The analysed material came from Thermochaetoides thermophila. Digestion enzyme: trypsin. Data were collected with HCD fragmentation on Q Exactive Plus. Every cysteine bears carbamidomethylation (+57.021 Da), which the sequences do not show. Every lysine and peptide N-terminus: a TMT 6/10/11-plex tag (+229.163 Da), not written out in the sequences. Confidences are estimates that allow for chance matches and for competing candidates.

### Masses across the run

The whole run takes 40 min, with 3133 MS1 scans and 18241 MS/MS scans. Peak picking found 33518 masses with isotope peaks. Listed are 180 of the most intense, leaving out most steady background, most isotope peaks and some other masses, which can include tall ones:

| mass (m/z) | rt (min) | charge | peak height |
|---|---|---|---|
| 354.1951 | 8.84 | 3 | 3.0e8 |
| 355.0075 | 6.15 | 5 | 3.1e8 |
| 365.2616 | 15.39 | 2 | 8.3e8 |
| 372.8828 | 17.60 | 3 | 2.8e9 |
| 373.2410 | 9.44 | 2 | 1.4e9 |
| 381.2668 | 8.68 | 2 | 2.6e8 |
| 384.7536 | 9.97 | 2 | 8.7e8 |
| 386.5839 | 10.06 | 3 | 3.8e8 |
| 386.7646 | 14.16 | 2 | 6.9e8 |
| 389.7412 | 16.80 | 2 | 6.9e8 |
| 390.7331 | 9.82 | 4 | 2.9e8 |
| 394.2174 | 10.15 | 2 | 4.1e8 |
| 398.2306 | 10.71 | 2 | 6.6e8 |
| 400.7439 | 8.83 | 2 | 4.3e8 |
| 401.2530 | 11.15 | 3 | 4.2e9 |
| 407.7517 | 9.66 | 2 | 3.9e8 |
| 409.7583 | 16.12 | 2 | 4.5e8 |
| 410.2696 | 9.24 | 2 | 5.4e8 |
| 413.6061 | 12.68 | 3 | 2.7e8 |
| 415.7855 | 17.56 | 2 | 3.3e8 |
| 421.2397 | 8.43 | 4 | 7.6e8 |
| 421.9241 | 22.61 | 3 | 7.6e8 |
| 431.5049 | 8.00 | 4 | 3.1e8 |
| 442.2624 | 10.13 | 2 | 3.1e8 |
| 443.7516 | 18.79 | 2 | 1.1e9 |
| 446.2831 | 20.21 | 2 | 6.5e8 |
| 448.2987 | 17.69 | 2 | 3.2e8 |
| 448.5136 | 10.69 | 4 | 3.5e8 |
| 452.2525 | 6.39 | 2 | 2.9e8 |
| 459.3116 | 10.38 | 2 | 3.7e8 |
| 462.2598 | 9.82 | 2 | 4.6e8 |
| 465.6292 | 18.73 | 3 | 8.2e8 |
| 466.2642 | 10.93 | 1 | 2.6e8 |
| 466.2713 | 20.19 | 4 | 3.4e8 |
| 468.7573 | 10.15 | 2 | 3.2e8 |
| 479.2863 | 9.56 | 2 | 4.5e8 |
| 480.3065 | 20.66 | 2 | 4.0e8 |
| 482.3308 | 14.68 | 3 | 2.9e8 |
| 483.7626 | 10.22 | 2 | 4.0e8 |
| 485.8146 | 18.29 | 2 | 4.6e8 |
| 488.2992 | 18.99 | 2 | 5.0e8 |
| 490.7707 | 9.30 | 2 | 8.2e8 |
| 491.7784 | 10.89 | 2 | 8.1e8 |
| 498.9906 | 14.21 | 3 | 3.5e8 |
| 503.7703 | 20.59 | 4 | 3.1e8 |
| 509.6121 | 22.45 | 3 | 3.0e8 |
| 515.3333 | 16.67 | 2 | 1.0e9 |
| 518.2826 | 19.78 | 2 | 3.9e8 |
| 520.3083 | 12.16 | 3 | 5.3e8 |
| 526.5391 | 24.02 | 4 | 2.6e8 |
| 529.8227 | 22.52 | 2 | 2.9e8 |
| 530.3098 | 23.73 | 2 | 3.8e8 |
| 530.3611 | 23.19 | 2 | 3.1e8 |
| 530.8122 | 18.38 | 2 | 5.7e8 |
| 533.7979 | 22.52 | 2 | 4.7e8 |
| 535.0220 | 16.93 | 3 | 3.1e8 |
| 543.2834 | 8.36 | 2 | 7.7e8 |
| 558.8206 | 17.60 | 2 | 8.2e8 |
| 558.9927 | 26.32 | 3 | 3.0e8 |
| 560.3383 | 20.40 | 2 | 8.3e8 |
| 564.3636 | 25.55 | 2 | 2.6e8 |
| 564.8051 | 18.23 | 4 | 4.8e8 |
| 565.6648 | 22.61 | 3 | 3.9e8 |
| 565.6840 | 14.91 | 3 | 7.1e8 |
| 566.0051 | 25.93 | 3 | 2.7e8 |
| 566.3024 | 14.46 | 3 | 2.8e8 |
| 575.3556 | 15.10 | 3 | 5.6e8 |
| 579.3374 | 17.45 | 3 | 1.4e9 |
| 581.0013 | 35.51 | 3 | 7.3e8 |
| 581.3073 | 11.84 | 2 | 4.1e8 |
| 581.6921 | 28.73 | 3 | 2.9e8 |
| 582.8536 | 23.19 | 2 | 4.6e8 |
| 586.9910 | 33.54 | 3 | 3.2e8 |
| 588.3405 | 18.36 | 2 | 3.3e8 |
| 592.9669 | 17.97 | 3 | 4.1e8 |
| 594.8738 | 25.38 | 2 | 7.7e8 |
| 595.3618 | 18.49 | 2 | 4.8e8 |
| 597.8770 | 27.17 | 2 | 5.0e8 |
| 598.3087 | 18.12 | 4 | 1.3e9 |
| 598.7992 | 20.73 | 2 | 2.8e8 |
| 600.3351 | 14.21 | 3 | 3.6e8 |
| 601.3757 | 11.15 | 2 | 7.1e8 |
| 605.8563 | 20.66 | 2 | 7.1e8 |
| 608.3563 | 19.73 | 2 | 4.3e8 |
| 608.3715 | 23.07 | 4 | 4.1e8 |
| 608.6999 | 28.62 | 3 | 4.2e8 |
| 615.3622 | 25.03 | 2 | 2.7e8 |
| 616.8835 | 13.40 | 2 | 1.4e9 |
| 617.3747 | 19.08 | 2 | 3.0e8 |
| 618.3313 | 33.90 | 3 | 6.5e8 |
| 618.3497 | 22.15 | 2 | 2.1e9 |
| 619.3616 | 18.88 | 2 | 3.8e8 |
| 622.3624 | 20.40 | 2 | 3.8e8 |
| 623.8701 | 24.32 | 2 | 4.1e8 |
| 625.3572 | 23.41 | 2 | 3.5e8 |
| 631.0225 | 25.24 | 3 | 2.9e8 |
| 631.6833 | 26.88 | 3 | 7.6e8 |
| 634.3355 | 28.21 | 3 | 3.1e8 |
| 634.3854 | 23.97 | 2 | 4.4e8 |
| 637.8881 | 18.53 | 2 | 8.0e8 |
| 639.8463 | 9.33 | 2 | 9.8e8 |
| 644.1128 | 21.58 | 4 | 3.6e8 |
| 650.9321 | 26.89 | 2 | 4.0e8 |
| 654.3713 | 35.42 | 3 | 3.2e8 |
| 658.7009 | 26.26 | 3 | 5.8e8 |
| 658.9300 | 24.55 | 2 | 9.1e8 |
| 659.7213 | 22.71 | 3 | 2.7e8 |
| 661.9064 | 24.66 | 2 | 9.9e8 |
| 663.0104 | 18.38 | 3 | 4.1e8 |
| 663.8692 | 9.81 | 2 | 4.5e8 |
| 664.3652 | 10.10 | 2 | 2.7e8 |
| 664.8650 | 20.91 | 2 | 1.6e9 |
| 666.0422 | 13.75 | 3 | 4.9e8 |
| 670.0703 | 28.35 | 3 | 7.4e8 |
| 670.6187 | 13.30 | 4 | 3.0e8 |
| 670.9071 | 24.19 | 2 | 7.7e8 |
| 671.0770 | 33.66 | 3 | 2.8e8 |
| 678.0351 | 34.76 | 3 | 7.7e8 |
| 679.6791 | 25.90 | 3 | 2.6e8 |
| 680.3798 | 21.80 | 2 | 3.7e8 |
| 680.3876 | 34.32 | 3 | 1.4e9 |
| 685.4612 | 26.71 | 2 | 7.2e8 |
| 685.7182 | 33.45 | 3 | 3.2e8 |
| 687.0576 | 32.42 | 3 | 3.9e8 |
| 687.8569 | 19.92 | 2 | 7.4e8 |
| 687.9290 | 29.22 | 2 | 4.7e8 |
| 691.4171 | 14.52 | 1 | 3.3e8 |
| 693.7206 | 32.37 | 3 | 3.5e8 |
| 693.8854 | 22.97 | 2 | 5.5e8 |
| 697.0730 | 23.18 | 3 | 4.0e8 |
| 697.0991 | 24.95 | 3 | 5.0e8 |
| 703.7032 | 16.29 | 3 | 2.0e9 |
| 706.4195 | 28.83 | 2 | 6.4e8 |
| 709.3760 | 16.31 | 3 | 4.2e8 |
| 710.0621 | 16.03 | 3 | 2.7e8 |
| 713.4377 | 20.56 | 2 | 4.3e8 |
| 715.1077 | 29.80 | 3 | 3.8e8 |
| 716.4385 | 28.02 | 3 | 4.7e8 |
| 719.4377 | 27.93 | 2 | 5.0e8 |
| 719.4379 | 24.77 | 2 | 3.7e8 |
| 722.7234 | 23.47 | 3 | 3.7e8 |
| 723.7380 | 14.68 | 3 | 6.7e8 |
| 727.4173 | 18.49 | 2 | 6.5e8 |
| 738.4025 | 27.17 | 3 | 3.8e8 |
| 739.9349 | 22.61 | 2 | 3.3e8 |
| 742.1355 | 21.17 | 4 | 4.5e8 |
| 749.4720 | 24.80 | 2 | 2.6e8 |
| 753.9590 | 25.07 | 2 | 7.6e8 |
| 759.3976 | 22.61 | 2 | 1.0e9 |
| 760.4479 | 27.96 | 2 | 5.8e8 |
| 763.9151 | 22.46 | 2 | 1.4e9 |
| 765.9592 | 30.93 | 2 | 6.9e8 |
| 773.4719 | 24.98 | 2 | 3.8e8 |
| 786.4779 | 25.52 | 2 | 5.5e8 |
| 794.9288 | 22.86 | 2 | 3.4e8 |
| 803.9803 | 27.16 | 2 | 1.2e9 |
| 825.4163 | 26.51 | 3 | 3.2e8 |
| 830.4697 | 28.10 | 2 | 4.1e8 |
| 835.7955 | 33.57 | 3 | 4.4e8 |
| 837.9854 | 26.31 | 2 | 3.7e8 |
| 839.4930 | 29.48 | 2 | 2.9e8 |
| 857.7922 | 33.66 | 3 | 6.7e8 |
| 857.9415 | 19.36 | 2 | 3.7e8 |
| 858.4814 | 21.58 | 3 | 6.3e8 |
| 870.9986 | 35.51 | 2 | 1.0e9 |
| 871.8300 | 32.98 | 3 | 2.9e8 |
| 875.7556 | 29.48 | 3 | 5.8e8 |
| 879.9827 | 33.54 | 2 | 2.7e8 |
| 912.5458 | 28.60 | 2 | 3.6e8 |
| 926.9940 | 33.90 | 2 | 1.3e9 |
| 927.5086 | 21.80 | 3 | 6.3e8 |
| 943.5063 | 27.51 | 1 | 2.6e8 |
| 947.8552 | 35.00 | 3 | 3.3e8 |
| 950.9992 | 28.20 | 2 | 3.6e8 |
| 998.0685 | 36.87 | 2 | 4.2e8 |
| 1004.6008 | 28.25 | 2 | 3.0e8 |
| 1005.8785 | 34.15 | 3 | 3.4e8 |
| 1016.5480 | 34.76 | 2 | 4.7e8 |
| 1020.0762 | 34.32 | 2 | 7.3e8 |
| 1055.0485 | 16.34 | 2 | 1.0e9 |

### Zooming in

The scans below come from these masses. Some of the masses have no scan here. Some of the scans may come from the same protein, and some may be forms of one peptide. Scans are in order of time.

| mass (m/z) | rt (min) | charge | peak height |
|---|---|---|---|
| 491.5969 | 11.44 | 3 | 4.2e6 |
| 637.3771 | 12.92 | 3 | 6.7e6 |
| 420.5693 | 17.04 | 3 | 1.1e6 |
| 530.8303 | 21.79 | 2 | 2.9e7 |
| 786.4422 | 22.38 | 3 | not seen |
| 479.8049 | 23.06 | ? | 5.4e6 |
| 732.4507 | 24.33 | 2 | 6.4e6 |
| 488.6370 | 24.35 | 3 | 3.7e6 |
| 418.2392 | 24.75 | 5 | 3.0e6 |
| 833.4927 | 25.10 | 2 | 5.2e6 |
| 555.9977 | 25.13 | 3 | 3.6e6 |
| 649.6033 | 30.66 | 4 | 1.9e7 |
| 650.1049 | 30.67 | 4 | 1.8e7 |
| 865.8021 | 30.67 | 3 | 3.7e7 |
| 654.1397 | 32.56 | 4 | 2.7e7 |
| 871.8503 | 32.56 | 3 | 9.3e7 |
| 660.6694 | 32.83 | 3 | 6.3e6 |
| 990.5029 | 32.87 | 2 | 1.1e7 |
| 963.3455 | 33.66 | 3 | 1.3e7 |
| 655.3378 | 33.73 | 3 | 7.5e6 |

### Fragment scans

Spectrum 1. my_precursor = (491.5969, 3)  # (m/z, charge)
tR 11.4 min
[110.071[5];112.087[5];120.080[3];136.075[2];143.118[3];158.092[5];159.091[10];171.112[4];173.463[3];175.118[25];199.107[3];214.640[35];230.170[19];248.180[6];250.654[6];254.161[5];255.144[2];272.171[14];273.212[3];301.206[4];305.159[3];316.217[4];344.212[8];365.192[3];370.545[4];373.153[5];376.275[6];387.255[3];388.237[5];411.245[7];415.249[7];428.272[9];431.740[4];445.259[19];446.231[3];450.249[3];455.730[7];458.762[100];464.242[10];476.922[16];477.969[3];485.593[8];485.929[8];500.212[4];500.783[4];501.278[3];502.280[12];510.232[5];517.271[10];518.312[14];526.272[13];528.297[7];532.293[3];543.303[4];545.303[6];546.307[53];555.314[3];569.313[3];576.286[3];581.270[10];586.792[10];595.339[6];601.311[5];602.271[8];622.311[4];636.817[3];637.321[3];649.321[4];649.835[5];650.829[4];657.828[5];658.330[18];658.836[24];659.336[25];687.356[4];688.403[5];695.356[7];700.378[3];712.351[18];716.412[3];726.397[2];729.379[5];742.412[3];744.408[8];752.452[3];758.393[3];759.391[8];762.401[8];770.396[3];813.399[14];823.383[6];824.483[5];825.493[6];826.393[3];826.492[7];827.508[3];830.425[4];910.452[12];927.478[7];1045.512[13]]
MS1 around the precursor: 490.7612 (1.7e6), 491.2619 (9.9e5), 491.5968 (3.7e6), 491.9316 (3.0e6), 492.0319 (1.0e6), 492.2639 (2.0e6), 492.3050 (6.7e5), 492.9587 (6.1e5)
Top hit: ASGTPTWDRPR
Posterior probability: 99%
Other possibilities: none found
Peak identities: R-17 immonium at 112.087, y1-17 at 158.092, W immonium at 159.091, int TP-28 at 171.112, y1 at 175.118, int TP at 199.107, y3^2+ at 214.640, whole tag at 230.170, y2-18 at 254.161, y2-17 at 255.144, y2 at 272.171, a1 at 273.212, b1 at 301.206, y5^2+ at 365.192, b2 at 388.237, y3-17 at 411.245, y3 at 428.272, b3 at 445.259, y7-17^2+ at 455.730, y7^2+ at 464.242, prec-18^3+ at 485.593, prec-18^3+ 13C at 485.929, int PTWD at 500.212, a4 at 518.312, y4-17 at 526.272, b4-18 at 528.297, y4 at 543.303, b4 at 546.307, y10^2+ at 586.792, b9^2+ at 601.311, b10^2+ at 649.835, y5-17 at 712.351, a6 at 716.412, b6-18 at 726.397, y5 at 729.379, b6 at 744.408, y6-17 at 813.399, y6 at 830.425, y7-17 at 910.452, y7 at 927.478, b8 at 1045.512

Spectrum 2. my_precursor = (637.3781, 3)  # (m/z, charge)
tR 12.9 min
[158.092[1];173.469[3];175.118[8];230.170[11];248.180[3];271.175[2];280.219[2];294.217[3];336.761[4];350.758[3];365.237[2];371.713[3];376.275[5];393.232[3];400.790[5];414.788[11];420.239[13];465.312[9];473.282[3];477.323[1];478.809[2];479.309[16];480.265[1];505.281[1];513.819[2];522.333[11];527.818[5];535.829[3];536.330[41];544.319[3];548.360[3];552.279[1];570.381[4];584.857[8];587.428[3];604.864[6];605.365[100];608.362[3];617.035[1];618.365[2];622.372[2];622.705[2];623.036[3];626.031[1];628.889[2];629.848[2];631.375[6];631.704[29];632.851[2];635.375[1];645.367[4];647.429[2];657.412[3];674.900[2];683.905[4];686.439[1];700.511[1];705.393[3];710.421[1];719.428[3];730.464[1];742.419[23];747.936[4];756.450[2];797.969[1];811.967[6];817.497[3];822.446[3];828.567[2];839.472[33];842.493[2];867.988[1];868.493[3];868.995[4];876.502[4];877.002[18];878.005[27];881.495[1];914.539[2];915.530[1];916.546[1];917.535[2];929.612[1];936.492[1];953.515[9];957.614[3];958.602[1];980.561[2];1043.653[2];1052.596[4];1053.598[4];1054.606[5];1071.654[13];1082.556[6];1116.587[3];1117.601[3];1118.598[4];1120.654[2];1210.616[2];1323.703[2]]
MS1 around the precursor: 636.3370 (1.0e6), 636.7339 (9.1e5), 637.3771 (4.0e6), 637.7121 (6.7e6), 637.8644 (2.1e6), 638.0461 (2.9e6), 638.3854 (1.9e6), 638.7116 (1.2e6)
Top hit: KLQENPPTAGQIR
Posterior probability: 99%
Other possibilities: none found
Peak identities: y1-17 at 158.092, y1 at 175.118, whole tag at 230.170, y2-17 at 271.175, b1^2+ at 294.217, b2^2+ at 350.758, y7^2+ at 371.713, b3^2+ at 414.788, y8^2+ at 420.239, y4 at 473.282, b4^2+ at 479.309, b5-17^2+ at 527.818, b5^2+ at 536.330, y5 at 544.319, int PPTAGQ at 552.279, b6^2+ at 584.857, b1 at 587.428, prec-18^3+ at 631.375, prec-17^3+ at 631.704, y6 at 645.367, b8-18^2+ at 674.900, b8^2+ at 683.905, b2 at 700.511, b9-18^2+ at 710.421, b9^2+ at 719.428, y7 at 742.419, b10^2+ at 747.936, b11^2+ at 811.967, y8-17 at 822.446, b3 at 828.567, y8 at 839.472, a4 at 929.612, y9-17 at 936.492, y9 at 953.515, b4 at 957.614, a5 at 1043.653, b5 at 1071.654, y10 at 1082.556, y11 at 1210.616, y12 at 1323.703

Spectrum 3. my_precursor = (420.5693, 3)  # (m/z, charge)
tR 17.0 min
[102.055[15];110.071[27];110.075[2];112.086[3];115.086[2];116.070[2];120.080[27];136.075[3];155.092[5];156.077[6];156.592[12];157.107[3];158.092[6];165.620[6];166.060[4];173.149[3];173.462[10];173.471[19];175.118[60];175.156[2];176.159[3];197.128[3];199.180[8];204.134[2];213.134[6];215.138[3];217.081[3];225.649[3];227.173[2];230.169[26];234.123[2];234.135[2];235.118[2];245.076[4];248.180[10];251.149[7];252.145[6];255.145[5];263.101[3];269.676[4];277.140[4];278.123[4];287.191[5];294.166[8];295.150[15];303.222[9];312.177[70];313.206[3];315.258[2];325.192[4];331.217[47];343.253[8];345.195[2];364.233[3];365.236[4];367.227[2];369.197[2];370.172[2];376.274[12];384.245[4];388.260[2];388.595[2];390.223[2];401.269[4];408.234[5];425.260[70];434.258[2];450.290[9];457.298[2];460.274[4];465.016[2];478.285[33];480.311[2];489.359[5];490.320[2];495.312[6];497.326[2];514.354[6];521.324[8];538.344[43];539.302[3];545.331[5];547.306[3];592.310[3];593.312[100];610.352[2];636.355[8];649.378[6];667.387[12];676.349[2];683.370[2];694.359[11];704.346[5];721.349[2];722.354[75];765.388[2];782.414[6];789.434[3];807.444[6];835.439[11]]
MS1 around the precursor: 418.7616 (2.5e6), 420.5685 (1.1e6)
Top hit: TFN[+0.9840]ELIHR
Posterior probability: 99%
Other possibilities: none found
Peak identities: E immonium at 102.055, H immonium at 110.071, R-17 immonium at 112.086, F immonium at 120.080, y2^2+ at 156.592, y1-18 at 157.107, y1-17 at 158.092, y1 at 175.118, int LI-28 at 199.180, y3^2+ at 213.134, int N[+0.9840]E-28 at 217.081, int LI at 227.173, whole tag at 230.169, int N[+0.9840]E at 245.076, int IH at 251.149, int FN[+0.9840] at 263.101, y4^2+ at 269.676, y2-18 at 294.166, y2-17 at 295.150, a1 at 303.222, y2 at 312.177, y5-18^2+ at 325.192, b1 at 331.217, int LIH at 364.233, y3-17 at 408.234, y3 at 425.260, a2 at 450.290, b2-18 at 460.274, b2 at 478.285, y4 at 538.344, b3 at 593.312, y5-18 at 649.378, y5 at 667.387, a4 at 694.359, b4-18 at 704.346, b4 at 722.354, y6-17 at 765.388, y6 at 782.414, a5 at 807.444, b5 at 835.439

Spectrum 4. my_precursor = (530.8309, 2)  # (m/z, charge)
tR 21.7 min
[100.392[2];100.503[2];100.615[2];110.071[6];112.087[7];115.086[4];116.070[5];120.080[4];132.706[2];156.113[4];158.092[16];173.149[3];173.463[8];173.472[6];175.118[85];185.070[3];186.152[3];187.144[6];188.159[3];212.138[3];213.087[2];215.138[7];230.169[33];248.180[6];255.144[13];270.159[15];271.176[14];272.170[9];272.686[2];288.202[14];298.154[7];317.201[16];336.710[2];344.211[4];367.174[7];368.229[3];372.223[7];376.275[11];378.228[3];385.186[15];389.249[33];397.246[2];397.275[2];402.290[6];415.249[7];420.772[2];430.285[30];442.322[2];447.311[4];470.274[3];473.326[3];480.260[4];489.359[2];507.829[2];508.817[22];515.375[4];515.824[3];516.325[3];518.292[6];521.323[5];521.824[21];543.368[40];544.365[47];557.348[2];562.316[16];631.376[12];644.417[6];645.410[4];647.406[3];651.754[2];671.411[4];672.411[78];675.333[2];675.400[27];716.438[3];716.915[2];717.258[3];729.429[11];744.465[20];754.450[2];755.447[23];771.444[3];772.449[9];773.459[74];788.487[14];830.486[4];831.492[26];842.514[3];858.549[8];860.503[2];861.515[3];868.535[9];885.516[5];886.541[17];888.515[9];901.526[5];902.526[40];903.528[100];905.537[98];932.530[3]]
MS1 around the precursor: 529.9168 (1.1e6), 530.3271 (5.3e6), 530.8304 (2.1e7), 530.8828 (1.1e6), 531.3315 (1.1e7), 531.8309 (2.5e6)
Top hit: SLIETLR
Posterior probability: 99%
Other possibilities: none found
Peak identities: R-17 immonium at 112.087, y1-17 at 158.092, y1 at 175.118, int TL-28 at 187.144, int TL at 215.138, whole tag at 230.169, y2-17 at 271.176, y2 at 288.202, b1 at 317.201, y3-17 at 372.223, y3 at 389.249, a2 at 402.290, b2 at 430.285, a3 at 515.375, y4 at 518.292, prec-18^2+ at 521.824, b3 at 543.368, y5 at 631.376, a4 at 644.417, b4 at 672.411, y6 at 744.465, b5-18 at 755.447, b5 at 773.459, a6 at 858.549, b6-18 at 868.535, b6 at 886.541

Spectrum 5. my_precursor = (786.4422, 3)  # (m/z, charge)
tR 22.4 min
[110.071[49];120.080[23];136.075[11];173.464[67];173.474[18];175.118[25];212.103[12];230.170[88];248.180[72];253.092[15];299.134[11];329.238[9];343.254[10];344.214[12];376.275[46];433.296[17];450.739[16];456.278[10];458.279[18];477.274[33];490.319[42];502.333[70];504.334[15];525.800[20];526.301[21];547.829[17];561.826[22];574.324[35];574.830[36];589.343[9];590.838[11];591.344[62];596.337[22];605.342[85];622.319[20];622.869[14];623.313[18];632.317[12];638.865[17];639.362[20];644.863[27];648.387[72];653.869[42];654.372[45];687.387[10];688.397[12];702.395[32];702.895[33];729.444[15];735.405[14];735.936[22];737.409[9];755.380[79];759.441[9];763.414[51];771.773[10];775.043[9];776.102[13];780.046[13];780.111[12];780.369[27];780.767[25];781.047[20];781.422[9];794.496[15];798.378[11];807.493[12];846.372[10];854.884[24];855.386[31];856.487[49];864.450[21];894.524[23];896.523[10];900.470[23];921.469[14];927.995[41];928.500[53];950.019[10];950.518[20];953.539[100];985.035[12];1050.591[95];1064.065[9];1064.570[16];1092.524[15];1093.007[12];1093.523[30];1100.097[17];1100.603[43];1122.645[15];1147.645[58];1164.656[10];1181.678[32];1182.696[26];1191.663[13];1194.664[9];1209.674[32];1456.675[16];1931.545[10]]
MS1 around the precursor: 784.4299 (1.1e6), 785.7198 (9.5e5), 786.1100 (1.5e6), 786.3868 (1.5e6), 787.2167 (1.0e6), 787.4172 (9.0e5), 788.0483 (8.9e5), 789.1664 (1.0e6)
Top hit: IDRPLSPNSPPPPAADLLTR as its M+1 isotope
Posterior probability: 99%
Other possibilities: none found
Peak identities: y1 at 175.118, whole tag at 230.170, int SPN at 299.134, b1 at 343.254, b6^2+ at 456.278, b2 at 458.279, y9^2+ at 477.274, y4 at 502.333, y10^2+ at 525.800, y10^2+ 13C at 526.301, b8^2+ at 561.826, y11^2+ at 574.324, y11^2+ 13C at 574.830, b9-18^2+ at 596.337, b9^2+ at 605.342, b10-18^2+ at 644.863, b10^2+ at 653.869, b10^2+ 13C at 654.372, y6 at 688.397, b11^2+ at 702.395, b11^2+ 13C at 702.895, y7 at 759.441, prec-18^3+ at 780.111, b5-17 at 807.493, y8 at 856.487, b6-17 at 894.524, b16^2+ at 927.995, b16^2+ 13C at 928.500, y18^2+ at 950.019, y18^2+ 13C at 950.518, y9 at 953.539, y10 at 1050.591, b8 at 1122.645, y11 at 1147.645, a9 at 1181.678, b9-18 at 1191.663, b9 at 1209.674

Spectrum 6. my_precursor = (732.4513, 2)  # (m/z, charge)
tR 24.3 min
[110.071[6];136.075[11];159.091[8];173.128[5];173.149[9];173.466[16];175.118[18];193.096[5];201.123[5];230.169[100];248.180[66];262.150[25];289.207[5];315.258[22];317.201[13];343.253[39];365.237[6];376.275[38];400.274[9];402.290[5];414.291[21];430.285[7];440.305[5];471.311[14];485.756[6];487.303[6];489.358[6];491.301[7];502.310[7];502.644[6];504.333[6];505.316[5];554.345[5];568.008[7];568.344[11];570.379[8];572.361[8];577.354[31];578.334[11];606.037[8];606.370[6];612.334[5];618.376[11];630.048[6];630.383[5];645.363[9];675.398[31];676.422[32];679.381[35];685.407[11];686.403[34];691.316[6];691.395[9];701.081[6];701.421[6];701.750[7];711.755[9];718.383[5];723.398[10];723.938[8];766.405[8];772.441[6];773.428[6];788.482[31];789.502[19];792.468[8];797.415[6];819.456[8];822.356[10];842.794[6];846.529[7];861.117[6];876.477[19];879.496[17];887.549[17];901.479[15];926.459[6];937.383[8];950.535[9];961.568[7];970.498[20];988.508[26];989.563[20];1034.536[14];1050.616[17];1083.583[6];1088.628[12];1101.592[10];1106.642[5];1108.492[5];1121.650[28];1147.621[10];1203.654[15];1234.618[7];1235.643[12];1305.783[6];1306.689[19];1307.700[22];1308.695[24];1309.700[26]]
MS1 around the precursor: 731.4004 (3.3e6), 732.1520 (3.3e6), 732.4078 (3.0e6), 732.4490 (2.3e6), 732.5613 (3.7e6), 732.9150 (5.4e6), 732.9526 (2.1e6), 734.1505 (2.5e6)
Top hit: IAYVLGNQK
Posterior probability: 99%
Other possibilities: none found
Peak identities: Y immonium at 136.075, whole tag at 230.169, a1 at 315.258, b1 at 343.253, y1 at 376.275, b2 at 414.291, y2-17 at 487.303, y2 at 504.333, b3 at 577.354, y3 at 618.376, y4 at 675.398, b4 at 676.422, prec-17^2+ at 723.938, y5 at 788.482, b5 at 789.502, b6 at 846.529, y6 at 887.549, y7 at 1050.616, b8 at 1088.628, y8 at 1121.650

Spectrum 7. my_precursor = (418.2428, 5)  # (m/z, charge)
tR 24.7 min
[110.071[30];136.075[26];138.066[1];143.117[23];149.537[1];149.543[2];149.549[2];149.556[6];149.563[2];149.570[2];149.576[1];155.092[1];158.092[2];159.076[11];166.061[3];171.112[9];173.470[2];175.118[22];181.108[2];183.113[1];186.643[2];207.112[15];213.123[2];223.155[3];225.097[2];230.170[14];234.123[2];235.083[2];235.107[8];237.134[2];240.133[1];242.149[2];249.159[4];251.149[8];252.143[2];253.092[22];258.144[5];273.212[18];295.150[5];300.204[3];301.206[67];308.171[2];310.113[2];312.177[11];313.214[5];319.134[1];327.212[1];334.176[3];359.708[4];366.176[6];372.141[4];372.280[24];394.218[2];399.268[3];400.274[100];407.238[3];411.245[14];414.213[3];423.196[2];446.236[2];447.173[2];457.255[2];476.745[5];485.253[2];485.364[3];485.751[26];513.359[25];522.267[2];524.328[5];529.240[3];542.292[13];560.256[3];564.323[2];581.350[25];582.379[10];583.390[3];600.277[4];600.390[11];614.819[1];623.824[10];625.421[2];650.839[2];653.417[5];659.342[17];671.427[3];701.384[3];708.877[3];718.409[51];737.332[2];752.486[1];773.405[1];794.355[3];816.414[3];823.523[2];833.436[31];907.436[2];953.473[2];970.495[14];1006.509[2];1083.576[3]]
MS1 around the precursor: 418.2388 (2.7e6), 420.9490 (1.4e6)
Top hit: AVLSAVAYLHDHGIVHR
Posterior probability: 90%
Other possibilities: none found
Peak identities: H immonium at 110.071, Y immonium at 136.075, int AV-28 at 143.117, y1-17 at 158.092, int SA at 159.076, int AV at 171.112, y1 at 175.118, int AY-28 at 207.112, int LH-28 at 223.155, int HD-28 at 225.097, whole tag at 230.170, int AY at 235.107, int VH at 237.134, int SAV-18 at 240.133, int AVA at 242.149, int LH at 251.149, int HD at 253.092, int SAV at 258.144, a1 at 273.212, y2-17 at 295.150, b1 at 301.206, int HGI at 308.171, int DHG at 310.113, y2 at 312.177, int VAY at 334.176, y6^2+ at 359.708, int LHD at 366.176, a2 at 372.280, y3-17 at 394.218, b2 at 400.274, int HGIV at 407.238, y3 at 411.245, int YLH at 414.213, int DHGI at 423.196, int HDHG at 447.173, y8-18^2+ at 476.745, int AYLH at 485.253, a3 at 485.364, y8^2+ at 485.751, b3 at 513.359, y4 at 524.328, int YLHD at 529.240, y9^2+ at 542.292, y5-17 at 564.323, y5 at 581.350, b4-18 at 582.379, b4 at 600.390, y10-18^2+ at 614.819, y10^2+ at 623.824, b5-18 at 653.417, y11^2+ at 659.342, b5 at 671.427, y6-17 at 701.384, y12^2+ at 708.877, y6 at 718.409, b6-18 at 752.486, y7-17 at 816.414, b7-18 at 823.523, y7 at 833.436, y8-17 at 953.473, y8 at 970.495, y9 at 1083.576

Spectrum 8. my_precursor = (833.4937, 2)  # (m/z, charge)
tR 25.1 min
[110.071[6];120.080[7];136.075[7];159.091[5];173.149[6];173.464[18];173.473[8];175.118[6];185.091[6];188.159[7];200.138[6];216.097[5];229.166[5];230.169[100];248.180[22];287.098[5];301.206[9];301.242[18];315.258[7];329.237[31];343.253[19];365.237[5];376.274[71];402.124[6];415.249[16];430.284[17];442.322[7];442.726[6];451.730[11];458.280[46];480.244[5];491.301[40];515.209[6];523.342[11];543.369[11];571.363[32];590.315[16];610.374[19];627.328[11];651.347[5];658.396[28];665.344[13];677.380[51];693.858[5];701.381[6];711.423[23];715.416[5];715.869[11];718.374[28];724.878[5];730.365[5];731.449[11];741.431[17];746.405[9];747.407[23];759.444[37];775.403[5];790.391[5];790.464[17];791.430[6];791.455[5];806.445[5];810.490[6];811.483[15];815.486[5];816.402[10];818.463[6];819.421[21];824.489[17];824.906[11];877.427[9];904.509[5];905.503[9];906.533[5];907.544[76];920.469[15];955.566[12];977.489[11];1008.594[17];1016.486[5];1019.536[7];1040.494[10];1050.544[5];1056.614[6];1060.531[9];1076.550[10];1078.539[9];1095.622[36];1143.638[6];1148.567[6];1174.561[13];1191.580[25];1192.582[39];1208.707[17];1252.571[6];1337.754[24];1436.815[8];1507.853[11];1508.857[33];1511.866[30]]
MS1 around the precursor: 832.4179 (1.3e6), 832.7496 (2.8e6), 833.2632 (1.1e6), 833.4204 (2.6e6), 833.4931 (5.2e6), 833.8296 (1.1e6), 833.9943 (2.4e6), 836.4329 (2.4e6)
Top hit: VEISTPVTSFK
Posterior probability: 99%
Other possibilities: none found
Peak identities: F immonium at 120.080, whole tag at 230.169, a1 at 301.242, b1 at 329.237, y1 at 376.274, a2 at 430.284, b2 at 458.280, y2 at 523.342, a3 at 543.369, b3 at 571.363, y3 at 610.374, b4 at 658.396, y4 at 711.423, a5 at 731.449, b5-18 at 741.431, b5 at 759.444, y5 at 810.490, prec-18^2+ at 824.489, y6 at 907.544, b7 at 955.566, y7 at 1008.594, b8 at 1056.614, y8 at 1095.622, b9 at 1143.638, y9 at 1208.707, y10 at 1337.754

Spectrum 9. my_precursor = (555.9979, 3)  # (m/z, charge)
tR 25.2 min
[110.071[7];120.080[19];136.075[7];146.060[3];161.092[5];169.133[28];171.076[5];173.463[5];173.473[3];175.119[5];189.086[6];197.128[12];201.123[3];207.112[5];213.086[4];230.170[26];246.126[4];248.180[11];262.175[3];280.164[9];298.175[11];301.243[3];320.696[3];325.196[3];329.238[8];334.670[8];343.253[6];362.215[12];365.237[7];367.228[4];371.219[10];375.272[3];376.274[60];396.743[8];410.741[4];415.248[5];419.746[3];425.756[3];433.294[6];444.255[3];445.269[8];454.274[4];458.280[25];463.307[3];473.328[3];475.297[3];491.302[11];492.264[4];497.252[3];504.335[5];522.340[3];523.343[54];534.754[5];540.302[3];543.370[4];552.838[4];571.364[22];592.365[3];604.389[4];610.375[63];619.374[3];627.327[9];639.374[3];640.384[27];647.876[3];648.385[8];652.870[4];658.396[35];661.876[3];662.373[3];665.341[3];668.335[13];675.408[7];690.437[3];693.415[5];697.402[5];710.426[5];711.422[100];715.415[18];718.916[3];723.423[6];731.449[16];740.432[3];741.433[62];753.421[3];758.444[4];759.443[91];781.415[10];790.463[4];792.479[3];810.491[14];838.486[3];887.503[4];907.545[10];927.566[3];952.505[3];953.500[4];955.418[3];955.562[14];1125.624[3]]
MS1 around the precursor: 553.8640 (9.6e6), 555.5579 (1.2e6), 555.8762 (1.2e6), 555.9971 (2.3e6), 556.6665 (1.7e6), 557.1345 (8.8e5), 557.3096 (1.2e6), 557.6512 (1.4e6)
The same neutral mass as scan 8, in a different charge state and at about the same time. Recurring here: that scan's b5, b7, y1, y2, y3, y4, y5 and y6.
Top hit: VEISTPVTSFK
Posterior probability: 99%
Other possibilities: none found
Peak identities: F immonium at 120.080, int ST-28 at 161.092, int PV-28 at 169.133, int ST-18 at 171.076, int ST at 189.086, int PV at 197.128, int IS at 201.123, whole tag at 230.170, y2^2+ at 262.175, int TPV-18 at 280.164, int TPV at 298.175, a1 at 301.243, b1 at 329.238, y1 at 376.274, y5-18^2+ at 396.743, y6-18^2+ at 445.269, y6^2+ at 454.274, b2 at 458.280, y2 at 523.343, a3 at 543.370, b3 at 571.364, y3-18 at 592.365, y3 at 610.375, b4-18 at 640.384, b4 at 658.396, y4-18 at 693.415, y4 at 711.422, a5 at 731.449, b5-18 at 741.433, b5 at 759.443, y5-18 at 792.479, y5 at 810.491, b6-18 at 838.486, y6 at 907.545, a7 at 927.566, b7 at 955.562, b9-18 at 1125.624

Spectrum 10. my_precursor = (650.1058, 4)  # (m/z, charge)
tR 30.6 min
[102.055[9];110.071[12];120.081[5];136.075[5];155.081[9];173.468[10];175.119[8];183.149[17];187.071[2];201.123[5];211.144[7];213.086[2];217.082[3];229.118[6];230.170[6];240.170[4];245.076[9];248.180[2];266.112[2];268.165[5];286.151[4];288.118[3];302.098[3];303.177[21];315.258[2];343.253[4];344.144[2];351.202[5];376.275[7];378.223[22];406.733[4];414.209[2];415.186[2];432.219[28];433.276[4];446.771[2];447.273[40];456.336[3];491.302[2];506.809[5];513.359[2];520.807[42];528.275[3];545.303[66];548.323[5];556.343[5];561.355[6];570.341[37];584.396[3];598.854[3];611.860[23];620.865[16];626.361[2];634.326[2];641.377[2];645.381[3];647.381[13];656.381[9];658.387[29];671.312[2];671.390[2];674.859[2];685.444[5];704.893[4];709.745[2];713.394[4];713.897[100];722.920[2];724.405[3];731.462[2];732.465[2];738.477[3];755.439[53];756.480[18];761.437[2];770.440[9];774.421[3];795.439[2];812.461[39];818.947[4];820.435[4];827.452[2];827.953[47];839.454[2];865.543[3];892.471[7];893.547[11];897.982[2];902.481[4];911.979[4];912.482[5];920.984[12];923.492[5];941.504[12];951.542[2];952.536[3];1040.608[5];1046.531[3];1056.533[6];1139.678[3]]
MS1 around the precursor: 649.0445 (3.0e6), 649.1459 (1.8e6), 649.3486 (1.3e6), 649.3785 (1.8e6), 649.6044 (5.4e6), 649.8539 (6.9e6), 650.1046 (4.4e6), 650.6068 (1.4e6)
Top hit: IIGATAHFVTADLDEGPIIEQR as its M+2 isotope
Posterior probability: 99%
Other possibilities: none found
Peak identities: E immonium at 102.055, H immonium at 110.071, F immonium at 120.081, int GP at 155.081, y1 at 175.119, int PI-28 at 183.149, int AD at 187.071, int VT at 201.123, int PI at 211.144, int DE-28 at 217.082, int DL at 229.118, whole tag at 230.170, int DE at 245.076, int GPI at 268.165, y2-17 at 286.151, int TAD at 288.118, int DEG at 302.098, y2 at 303.177, a1 at 315.258, b1 at 343.253, int DLD at 344.144, y6^2+ at 378.223, y7^2+ at 406.733, y3-18 at 414.209, y3 at 432.219, b7^2+ at 447.273, b2 at 456.336, b3 at 513.359, b8^2+ at 520.807, y4-17 at 528.275, y4 at 545.303, b9^2+ at 570.341, b4 at 584.396, b10-18^2+ at 611.860, b10^2+ at 620.865, b11-18^2+ at 647.381, b11^2+ at 656.381, y5 at 658.387, b5 at 685.444, b12-18^2+ at 704.893, b12^2+ at 713.897, b6-18 at 738.477, y6 at 755.439, b6 at 756.480, b13-18^2+ at 761.437, b13^2+ at 770.440, y7-17 at 795.439, y7 at 812.461, b14-18^2+ at 818.947, b14^2+ at 827.953, a7 at 865.543, b15^2+ at 892.471, b7 at 893.547, b16-18^2+ at 911.979, b16-18^2+ 13C at 912.482, b16^2+ at 920.984, y8-18 at 923.492, y8 at 941.504, b8 at 1040.608, y9 at 1056.533, b9 at 1139.678

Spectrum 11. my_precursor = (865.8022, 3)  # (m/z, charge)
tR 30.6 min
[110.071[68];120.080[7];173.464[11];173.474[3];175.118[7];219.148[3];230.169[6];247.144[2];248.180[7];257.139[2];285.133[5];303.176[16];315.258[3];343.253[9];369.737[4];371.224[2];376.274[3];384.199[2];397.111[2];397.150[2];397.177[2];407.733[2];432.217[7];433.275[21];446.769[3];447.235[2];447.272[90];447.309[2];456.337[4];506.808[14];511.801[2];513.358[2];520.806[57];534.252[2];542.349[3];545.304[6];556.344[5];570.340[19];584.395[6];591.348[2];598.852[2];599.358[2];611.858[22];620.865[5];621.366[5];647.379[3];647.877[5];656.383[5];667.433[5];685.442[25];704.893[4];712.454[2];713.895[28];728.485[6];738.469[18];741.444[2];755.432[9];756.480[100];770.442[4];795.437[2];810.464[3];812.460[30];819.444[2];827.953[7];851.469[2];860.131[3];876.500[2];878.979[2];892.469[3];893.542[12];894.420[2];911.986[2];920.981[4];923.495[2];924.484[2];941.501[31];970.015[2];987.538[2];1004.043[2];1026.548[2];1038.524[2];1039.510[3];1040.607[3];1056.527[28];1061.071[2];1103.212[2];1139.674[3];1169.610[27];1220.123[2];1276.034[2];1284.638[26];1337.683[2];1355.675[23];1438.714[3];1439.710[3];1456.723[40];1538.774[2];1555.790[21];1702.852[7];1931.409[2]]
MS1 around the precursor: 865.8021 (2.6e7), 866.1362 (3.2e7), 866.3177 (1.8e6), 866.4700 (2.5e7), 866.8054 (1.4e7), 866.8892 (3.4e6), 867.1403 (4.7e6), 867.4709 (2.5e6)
Top hit: IIGATAHFVTADLDEGPIIEQR
Posterior probability: 99%
Other possibilities: none found
Peak identities: H immonium at 110.071, F immonium at 120.080, y1 at 175.118, int FV-28 at 219.148, whole tag at 230.169, int FV at 247.144, int HF-28 at 257.139, int HF at 285.133, y2 at 303.176, a1 at 315.258, b1 at 343.253, int HFV at 384.199, y3 at 432.217, b7^2+ at 447.272, b2 at 456.337, b8-18^2+ at 511.801, b3 at 513.358, b8^2+ at 520.806, y4 at 545.304, b9^2+ at 570.340, b4 at 584.395, b10-18^2+ at 611.858, b10^2+ at 620.865, b10^2+ 13C at 621.366, b11-18^2+ at 647.379, b11-18^2+ 13C at 647.877, b11^2+ at 656.383, b5-18 at 667.433, b5 at 685.442, b12-18^2+ at 704.893, b12^2+ at 713.895, a6 at 728.485, b6-18 at 738.469, y6 at 755.432, b6 at 756.480, b13^2+ at 770.442, y7-17 at 795.437, y7 at 812.460, b14^2+ at 827.953, prec-17^3+ at 860.131, b15^2+ at 892.469, b7 at 893.542, b16^2+ at 920.981, y8-18 at 923.495, y8 at 941.501, y9-18 at 1038.524, y9-17 at 1039.510, b8 at 1040.607, y9 at 1056.527, b9 at 1139.674, y10 at 1169.610, y11 at 1284.638, y12 at 1355.675, y13-18 at 1438.714, y13-18 13C at 1439.710, y13 at 1456.723, y14-17 at 1538.774, y14 at 1555.790, y15 at 1702.852

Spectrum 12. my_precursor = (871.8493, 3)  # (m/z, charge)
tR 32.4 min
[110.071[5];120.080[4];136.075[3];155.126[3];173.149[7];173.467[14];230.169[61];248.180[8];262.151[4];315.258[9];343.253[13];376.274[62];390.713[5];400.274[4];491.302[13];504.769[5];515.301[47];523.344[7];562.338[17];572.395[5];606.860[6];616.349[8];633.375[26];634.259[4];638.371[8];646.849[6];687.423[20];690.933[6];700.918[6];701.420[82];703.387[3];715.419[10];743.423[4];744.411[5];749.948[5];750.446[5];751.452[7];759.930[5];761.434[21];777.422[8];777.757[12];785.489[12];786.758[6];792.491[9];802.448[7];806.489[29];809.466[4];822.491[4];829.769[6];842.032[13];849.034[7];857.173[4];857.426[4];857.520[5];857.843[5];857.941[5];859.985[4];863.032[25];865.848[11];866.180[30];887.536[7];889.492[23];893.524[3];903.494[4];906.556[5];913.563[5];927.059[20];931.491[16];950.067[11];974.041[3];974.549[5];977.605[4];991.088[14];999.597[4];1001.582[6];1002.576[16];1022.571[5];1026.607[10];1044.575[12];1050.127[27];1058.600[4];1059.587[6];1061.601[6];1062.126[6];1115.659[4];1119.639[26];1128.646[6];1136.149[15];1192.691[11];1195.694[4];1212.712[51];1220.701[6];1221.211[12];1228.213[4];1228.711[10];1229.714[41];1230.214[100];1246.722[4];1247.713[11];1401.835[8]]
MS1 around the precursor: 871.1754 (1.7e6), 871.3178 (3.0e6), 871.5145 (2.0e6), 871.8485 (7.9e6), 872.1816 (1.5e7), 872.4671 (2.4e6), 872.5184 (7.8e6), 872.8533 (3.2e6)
Top hit: LGDTVSELKPLLQQAADK
Posterior probability: 99%
Other possibilities: none found
Peak identities: whole tag at 230.169, a1 at 315.258, b1 at 343.253, y1 at 376.274, b2 at 400.274, y2 at 491.302, b3 at 515.301, y3 at 562.338, y9^2+ at 606.860, b4 at 616.349, y4 at 633.375, a5 at 687.423, b9^2+ at 701.420, b5 at 715.419, y5-18 at 743.423, y5-17 at 744.411, b10^2+ at 749.948, b10^2+ 13C at 750.446, y5 at 761.434, y10^2+ at 785.489, b6 at 802.448, b11^2+ at 806.489, y11^2+ at 842.032, b12^2+ at 863.032, prec-18^3+ at 865.848, prec-17^3+ at 866.180, y6 at 889.492, a7 at 903.494, y12^2+ at 906.556, b13^2+ at 927.059, b7 at 931.491, y13^2+ at 950.067, b14^2+ at 991.088, y14^2+ at 999.597, y7 at 1002.576, b15^2+ at 1026.607, b8 at 1044.575, y15^2+ at 1050.127, b16^2+ at 1062.126, y8 at 1115.659, b17^2+ at 1119.639, y17^2+ at 1136.149, y9-17 at 1195.694, y9 at 1212.712, b9 at 1401.835

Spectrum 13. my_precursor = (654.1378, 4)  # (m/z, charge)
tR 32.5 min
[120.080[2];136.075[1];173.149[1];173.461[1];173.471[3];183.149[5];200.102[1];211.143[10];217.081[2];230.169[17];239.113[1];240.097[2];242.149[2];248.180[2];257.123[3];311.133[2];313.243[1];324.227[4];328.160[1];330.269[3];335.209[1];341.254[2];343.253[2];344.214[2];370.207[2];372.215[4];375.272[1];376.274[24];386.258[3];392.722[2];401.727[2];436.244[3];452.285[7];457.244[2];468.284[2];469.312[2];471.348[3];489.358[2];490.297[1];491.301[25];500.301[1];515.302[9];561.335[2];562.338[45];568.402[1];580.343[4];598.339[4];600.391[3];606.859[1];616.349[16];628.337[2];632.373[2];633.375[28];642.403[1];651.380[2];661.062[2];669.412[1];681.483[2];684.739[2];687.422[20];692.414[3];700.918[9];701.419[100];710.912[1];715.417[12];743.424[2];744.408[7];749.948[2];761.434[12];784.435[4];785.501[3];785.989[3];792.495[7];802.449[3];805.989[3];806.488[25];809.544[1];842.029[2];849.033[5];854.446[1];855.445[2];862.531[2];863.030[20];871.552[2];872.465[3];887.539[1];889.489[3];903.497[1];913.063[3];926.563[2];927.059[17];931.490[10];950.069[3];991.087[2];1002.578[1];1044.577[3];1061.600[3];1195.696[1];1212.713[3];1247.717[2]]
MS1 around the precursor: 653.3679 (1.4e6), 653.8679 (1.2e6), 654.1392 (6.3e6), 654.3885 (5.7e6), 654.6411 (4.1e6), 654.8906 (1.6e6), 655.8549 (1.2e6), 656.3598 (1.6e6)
The same neutral mass as scan 12, in a different charge state and at about the same time. Shared peaks include scan 12's y4, y5, y6, y7, y9, y9^2+, y11^2+ and y13^2+.
Top hit: LGDTVSELKPLLQQAADK
Posterior probability: 99%
Other possibilities: none found
Peak identities: int PL-28 at 183.149, int QA at 200.102, int PL at 211.143, int DT at 217.081, whole tag at 230.169, int LQ at 242.149, int QQ at 257.123, int PLL at 324.227, int QQA at 328.160, b1 at 343.253, int LQQ at 370.207, y5-18^2+ at 372.215, y1 at 376.274, y6-18^2+ at 436.244, int PLLQ at 452.285, int LK at 471.348, y2 at 491.301, b3 at 515.302, y3 at 562.338, int LKP at 568.402, int PLLQQ at 580.343, b4-18 at 598.339, int ELK at 600.391, y9^2+ at 606.859, b4 at 616.349, y4 at 633.375, int PLLQQA at 651.380, int LKPL at 681.483, a5 at 687.422, b9-18^2+ at 692.414, b9^2+ at 701.419, b5 at 715.417, y5-18 at 743.424, y5-17 at 744.408, b10^2+ at 749.948, y5 at 761.434, b6-18 at 784.435, b6 at 802.449, b11^2+ at 806.488, y11^2+ at 842.029, b12^2+ at 863.030, y6-17 at 872.465, y6 at 889.489, a7 at 903.497, b13^2+ at 927.059, b7 at 931.490, y13^2+ at 950.069, b14^2+ at 991.087, y7 at 1002.578, b8 at 1044.577, y9-17 at 1195.696, y9 at 1212.713

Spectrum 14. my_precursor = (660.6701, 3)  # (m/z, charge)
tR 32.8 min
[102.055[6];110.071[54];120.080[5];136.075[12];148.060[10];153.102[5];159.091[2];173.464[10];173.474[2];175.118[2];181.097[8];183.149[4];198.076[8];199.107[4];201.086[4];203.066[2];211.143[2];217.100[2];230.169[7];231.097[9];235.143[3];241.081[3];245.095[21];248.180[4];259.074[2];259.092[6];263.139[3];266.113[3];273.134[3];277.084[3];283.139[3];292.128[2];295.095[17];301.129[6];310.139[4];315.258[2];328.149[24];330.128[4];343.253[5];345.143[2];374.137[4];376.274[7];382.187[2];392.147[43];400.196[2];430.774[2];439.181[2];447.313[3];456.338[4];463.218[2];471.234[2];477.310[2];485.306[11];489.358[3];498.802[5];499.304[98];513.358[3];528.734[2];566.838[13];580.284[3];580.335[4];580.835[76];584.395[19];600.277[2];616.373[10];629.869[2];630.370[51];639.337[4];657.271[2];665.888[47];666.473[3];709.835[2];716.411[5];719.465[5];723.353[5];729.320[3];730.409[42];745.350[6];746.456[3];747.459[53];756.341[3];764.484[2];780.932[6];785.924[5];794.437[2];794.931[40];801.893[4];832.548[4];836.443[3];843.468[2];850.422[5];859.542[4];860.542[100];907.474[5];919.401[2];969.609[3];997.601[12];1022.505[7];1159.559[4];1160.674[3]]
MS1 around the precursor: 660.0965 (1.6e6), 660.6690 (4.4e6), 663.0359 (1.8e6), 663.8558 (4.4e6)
Top hit: LLGAYLHYVAEEPM[+15.9949]E
Posterior probability: 99%
Other possibilities: none found
Peak identities: E immonium at 102.055, H immonium at 110.071, Y immonium at 136.075, y1 at 148.060, int AE at 201.086, int PM[+15.9949]-28 at 217.100, whole tag at 230.169, y2-64 at 231.097, int YV-28 at 235.143, int EE-18 at 241.081, int PM[+15.9949] at 245.095, int EE at 259.092, int YV at 263.139, int HY-28 at 273.134, y2-18 at 277.084, int GAY at 292.128, y2 at 295.095, int HY at 301.129, a1 at 315.258, y3-64 at 328.149, int AEE at 330.128, b1 at 343.253, y3-18 at 374.137, y3 at 392.147, int HYV at 400.196, b2 at 456.338, int YVAE at 463.218, int HYVA at 471.234, b7^2+ at 499.304, b3 at 513.358, b8^2+ at 580.835, b4 at 584.395, b9^2+ at 630.370, prec-64^3+ at 639.337, y6-64 at 657.271, b10^2+ at 665.888, a5 at 719.465, b11^2+ at 730.409, b5 at 747.459, y7-64 at 756.341, b12-18^2+ at 785.924, b12^2+ at 794.931, a6 at 832.548, b6 at 860.542, y8-64 at 919.401, a7 at 969.609, b7 at 997.601, b8 at 1160.674

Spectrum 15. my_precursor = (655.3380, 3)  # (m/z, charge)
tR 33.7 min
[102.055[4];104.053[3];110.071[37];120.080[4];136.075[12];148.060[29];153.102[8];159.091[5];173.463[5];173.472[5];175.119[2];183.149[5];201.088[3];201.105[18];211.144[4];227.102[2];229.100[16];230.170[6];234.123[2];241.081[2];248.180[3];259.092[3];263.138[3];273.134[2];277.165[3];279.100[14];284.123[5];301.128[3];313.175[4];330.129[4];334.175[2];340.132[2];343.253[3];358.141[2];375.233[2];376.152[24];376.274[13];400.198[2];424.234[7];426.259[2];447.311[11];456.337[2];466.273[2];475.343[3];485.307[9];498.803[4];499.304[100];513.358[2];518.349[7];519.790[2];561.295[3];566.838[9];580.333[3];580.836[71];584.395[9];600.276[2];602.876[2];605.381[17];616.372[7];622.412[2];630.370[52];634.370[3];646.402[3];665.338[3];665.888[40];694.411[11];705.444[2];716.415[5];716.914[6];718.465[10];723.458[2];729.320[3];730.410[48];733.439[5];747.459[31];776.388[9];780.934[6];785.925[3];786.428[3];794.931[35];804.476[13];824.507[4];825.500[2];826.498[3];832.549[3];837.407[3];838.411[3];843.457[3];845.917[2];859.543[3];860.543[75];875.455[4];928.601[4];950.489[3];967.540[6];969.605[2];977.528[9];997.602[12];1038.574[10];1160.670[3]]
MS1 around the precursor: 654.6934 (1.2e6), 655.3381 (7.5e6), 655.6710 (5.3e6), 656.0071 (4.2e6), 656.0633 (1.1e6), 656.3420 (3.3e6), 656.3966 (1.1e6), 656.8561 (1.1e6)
Compared with scan 14, this peptide measures about 16.00 Da lighter. The peaks in common include that scan's b7^2+, b8, b8^2+, b9^2+, b10^2+, b11^2+, b12^2+ and y1. Shifted by that mass: that scan's y2 to 279.100, y3 to 376.152.
Top hit: LLGAYLHYVAEEPME
Posterior probability: 99%
Other possibilities: none found
Peak identities: E immonium at 102.055, M immonium at 104.053, H immonium at 110.071, Y immonium at 136.075, y1 at 148.060, int AE at 201.088, int PM-28 at 201.105, int EP at 227.102, int PM at 229.100, whole tag at 230.170, int EE-18 at 241.081, int EE at 259.092, int YV at 263.138, int HY-28 at 273.134, y2 at 279.100, int HY at 301.128, int AEE at 330.129, int YVA at 334.175, b1 at 343.253, y3-18 at 358.141, y3 at 376.152, int HYV at 400.198, b2 at 456.337, b7^2+ at 499.304, b3 at 513.358, b8^2+ at 580.836, b4 at 584.395, y10-18^2+ at 600.276, b9^2+ at 630.370, b10^2+ at 665.888, b11^2+ at 730.410, b5 at 747.459, b12-18^2+ at 785.925, b12-18^2+ 13C at 786.428, b12^2+ at 794.931, a6 at 832.549, b13^2+ at 843.457, b6 at 860.543, a7 at 969.605, b7 at 997.602, b8 at 1160.670

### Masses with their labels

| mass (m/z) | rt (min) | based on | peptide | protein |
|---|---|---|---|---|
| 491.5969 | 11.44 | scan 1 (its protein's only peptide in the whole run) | ASGTPTWDRPR | Alpha-methylacyl-CoA racemase-like protein (G0SFE9) (rests on one peptide) |
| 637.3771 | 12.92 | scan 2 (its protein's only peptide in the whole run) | KLQENPPTAGQIR | NADH dehydrogenase [ubiquinone] iron-sulfur protein 5 (G0SG48) (rests on one peptide) |
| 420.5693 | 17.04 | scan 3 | TFN[+0.9840]ELIHR | COQ7 |
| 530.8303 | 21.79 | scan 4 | SLIETLR | COQ7 |
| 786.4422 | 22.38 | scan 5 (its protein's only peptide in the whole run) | IDRPLSPNSPPPPAADLLTR as its M+1 isotope | Alpha-methylacyl-CoA racemase-like protein (G0SFE9) (rests on one peptide) |
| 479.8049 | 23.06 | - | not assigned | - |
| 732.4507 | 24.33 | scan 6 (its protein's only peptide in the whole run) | IAYVLGNQK | Translation initiation factor eIF-2B alpha subunit-like protein (G0S441) (rests on one peptide) |
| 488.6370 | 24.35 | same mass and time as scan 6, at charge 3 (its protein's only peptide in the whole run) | IAYVLGNQK | Translation initiation factor eIF-2B alpha subunit-like protein (G0S441) (rests on one peptide) |
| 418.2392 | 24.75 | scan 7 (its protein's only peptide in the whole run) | AVLSAVAYLHDHGIVHR | Calcium/calmodulin dependent protein kinase-like protein (G0S266) (rests on one peptide) |
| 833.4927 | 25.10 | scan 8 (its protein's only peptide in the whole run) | VEISTPVTSFK | GPI transamidase component-like protein (G0SHX7) (rests on one peptide) |
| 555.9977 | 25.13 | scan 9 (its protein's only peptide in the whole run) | VEISTPVTSFK | GPI transamidase component-like protein (G0SHX7) (rests on one peptide) |
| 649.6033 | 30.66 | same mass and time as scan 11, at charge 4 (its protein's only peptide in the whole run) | IIGATAHFVTADLDEGPIIEQR | Formyltetrahydrofolate deformylase-like protein (G0S0M1) (rests on one peptide) |
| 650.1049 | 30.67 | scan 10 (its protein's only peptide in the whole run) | IIGATAHFVTADLDEGPIIEQR as its M+2 isotope | Formyltetrahydrofolate deformylase-like protein (G0S0M1) (rests on one peptide) |
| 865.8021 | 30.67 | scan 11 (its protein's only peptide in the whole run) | IIGATAHFVTADLDEGPIIEQR | Formyltetrahydrofolate deformylase-like protein (G0S0M1) (rests on one peptide) |
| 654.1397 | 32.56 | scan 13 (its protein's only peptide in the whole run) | LGDTVSELKPLLQQAADK | Isochorismatase-like domain-containing protein (G0S546) (rests on one peptide) |
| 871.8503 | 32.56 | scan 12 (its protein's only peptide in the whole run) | LGDTVSELKPLLQQAADK | Isochorismatase-like domain-containing protein (G0S546) (rests on one peptide) |
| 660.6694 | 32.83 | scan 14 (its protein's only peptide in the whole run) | LLGAYLHYVAEEPM[+15.9949]E | Glutamate carboxypeptidase-like protein (G0S9Y6) (rests on one peptide) |
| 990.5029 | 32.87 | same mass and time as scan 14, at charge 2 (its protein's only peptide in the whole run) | LLGAYLHYVAEEPM[+15.9949]E | Glutamate carboxypeptidase-like protein (G0S9Y6) (rests on one peptide) |
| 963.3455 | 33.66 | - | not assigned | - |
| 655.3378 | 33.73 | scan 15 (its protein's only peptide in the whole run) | LLGAYLHYVAEEPME | Glutamate carboxypeptidase-like protein (G0S9Y6) (rests on one peptide) |

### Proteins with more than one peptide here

- Scans 1 and 5: 2 peptides of Alpha-methylacyl-CoA racemase-like protein (CTHT_0061800, G0SFE9, Chaetomium thermophilum). These scans cover residues 38-57 and 209-219 of its 402 residues.
- Scans 3 and 4: 2 peptides of 5-demethoxyubiquinone hydroxylase, mitochondrial (COQ7, G0S9I3, Chaetomium thermophilum). These scans cover residues 129-136 and 209-215 of its 260 residues.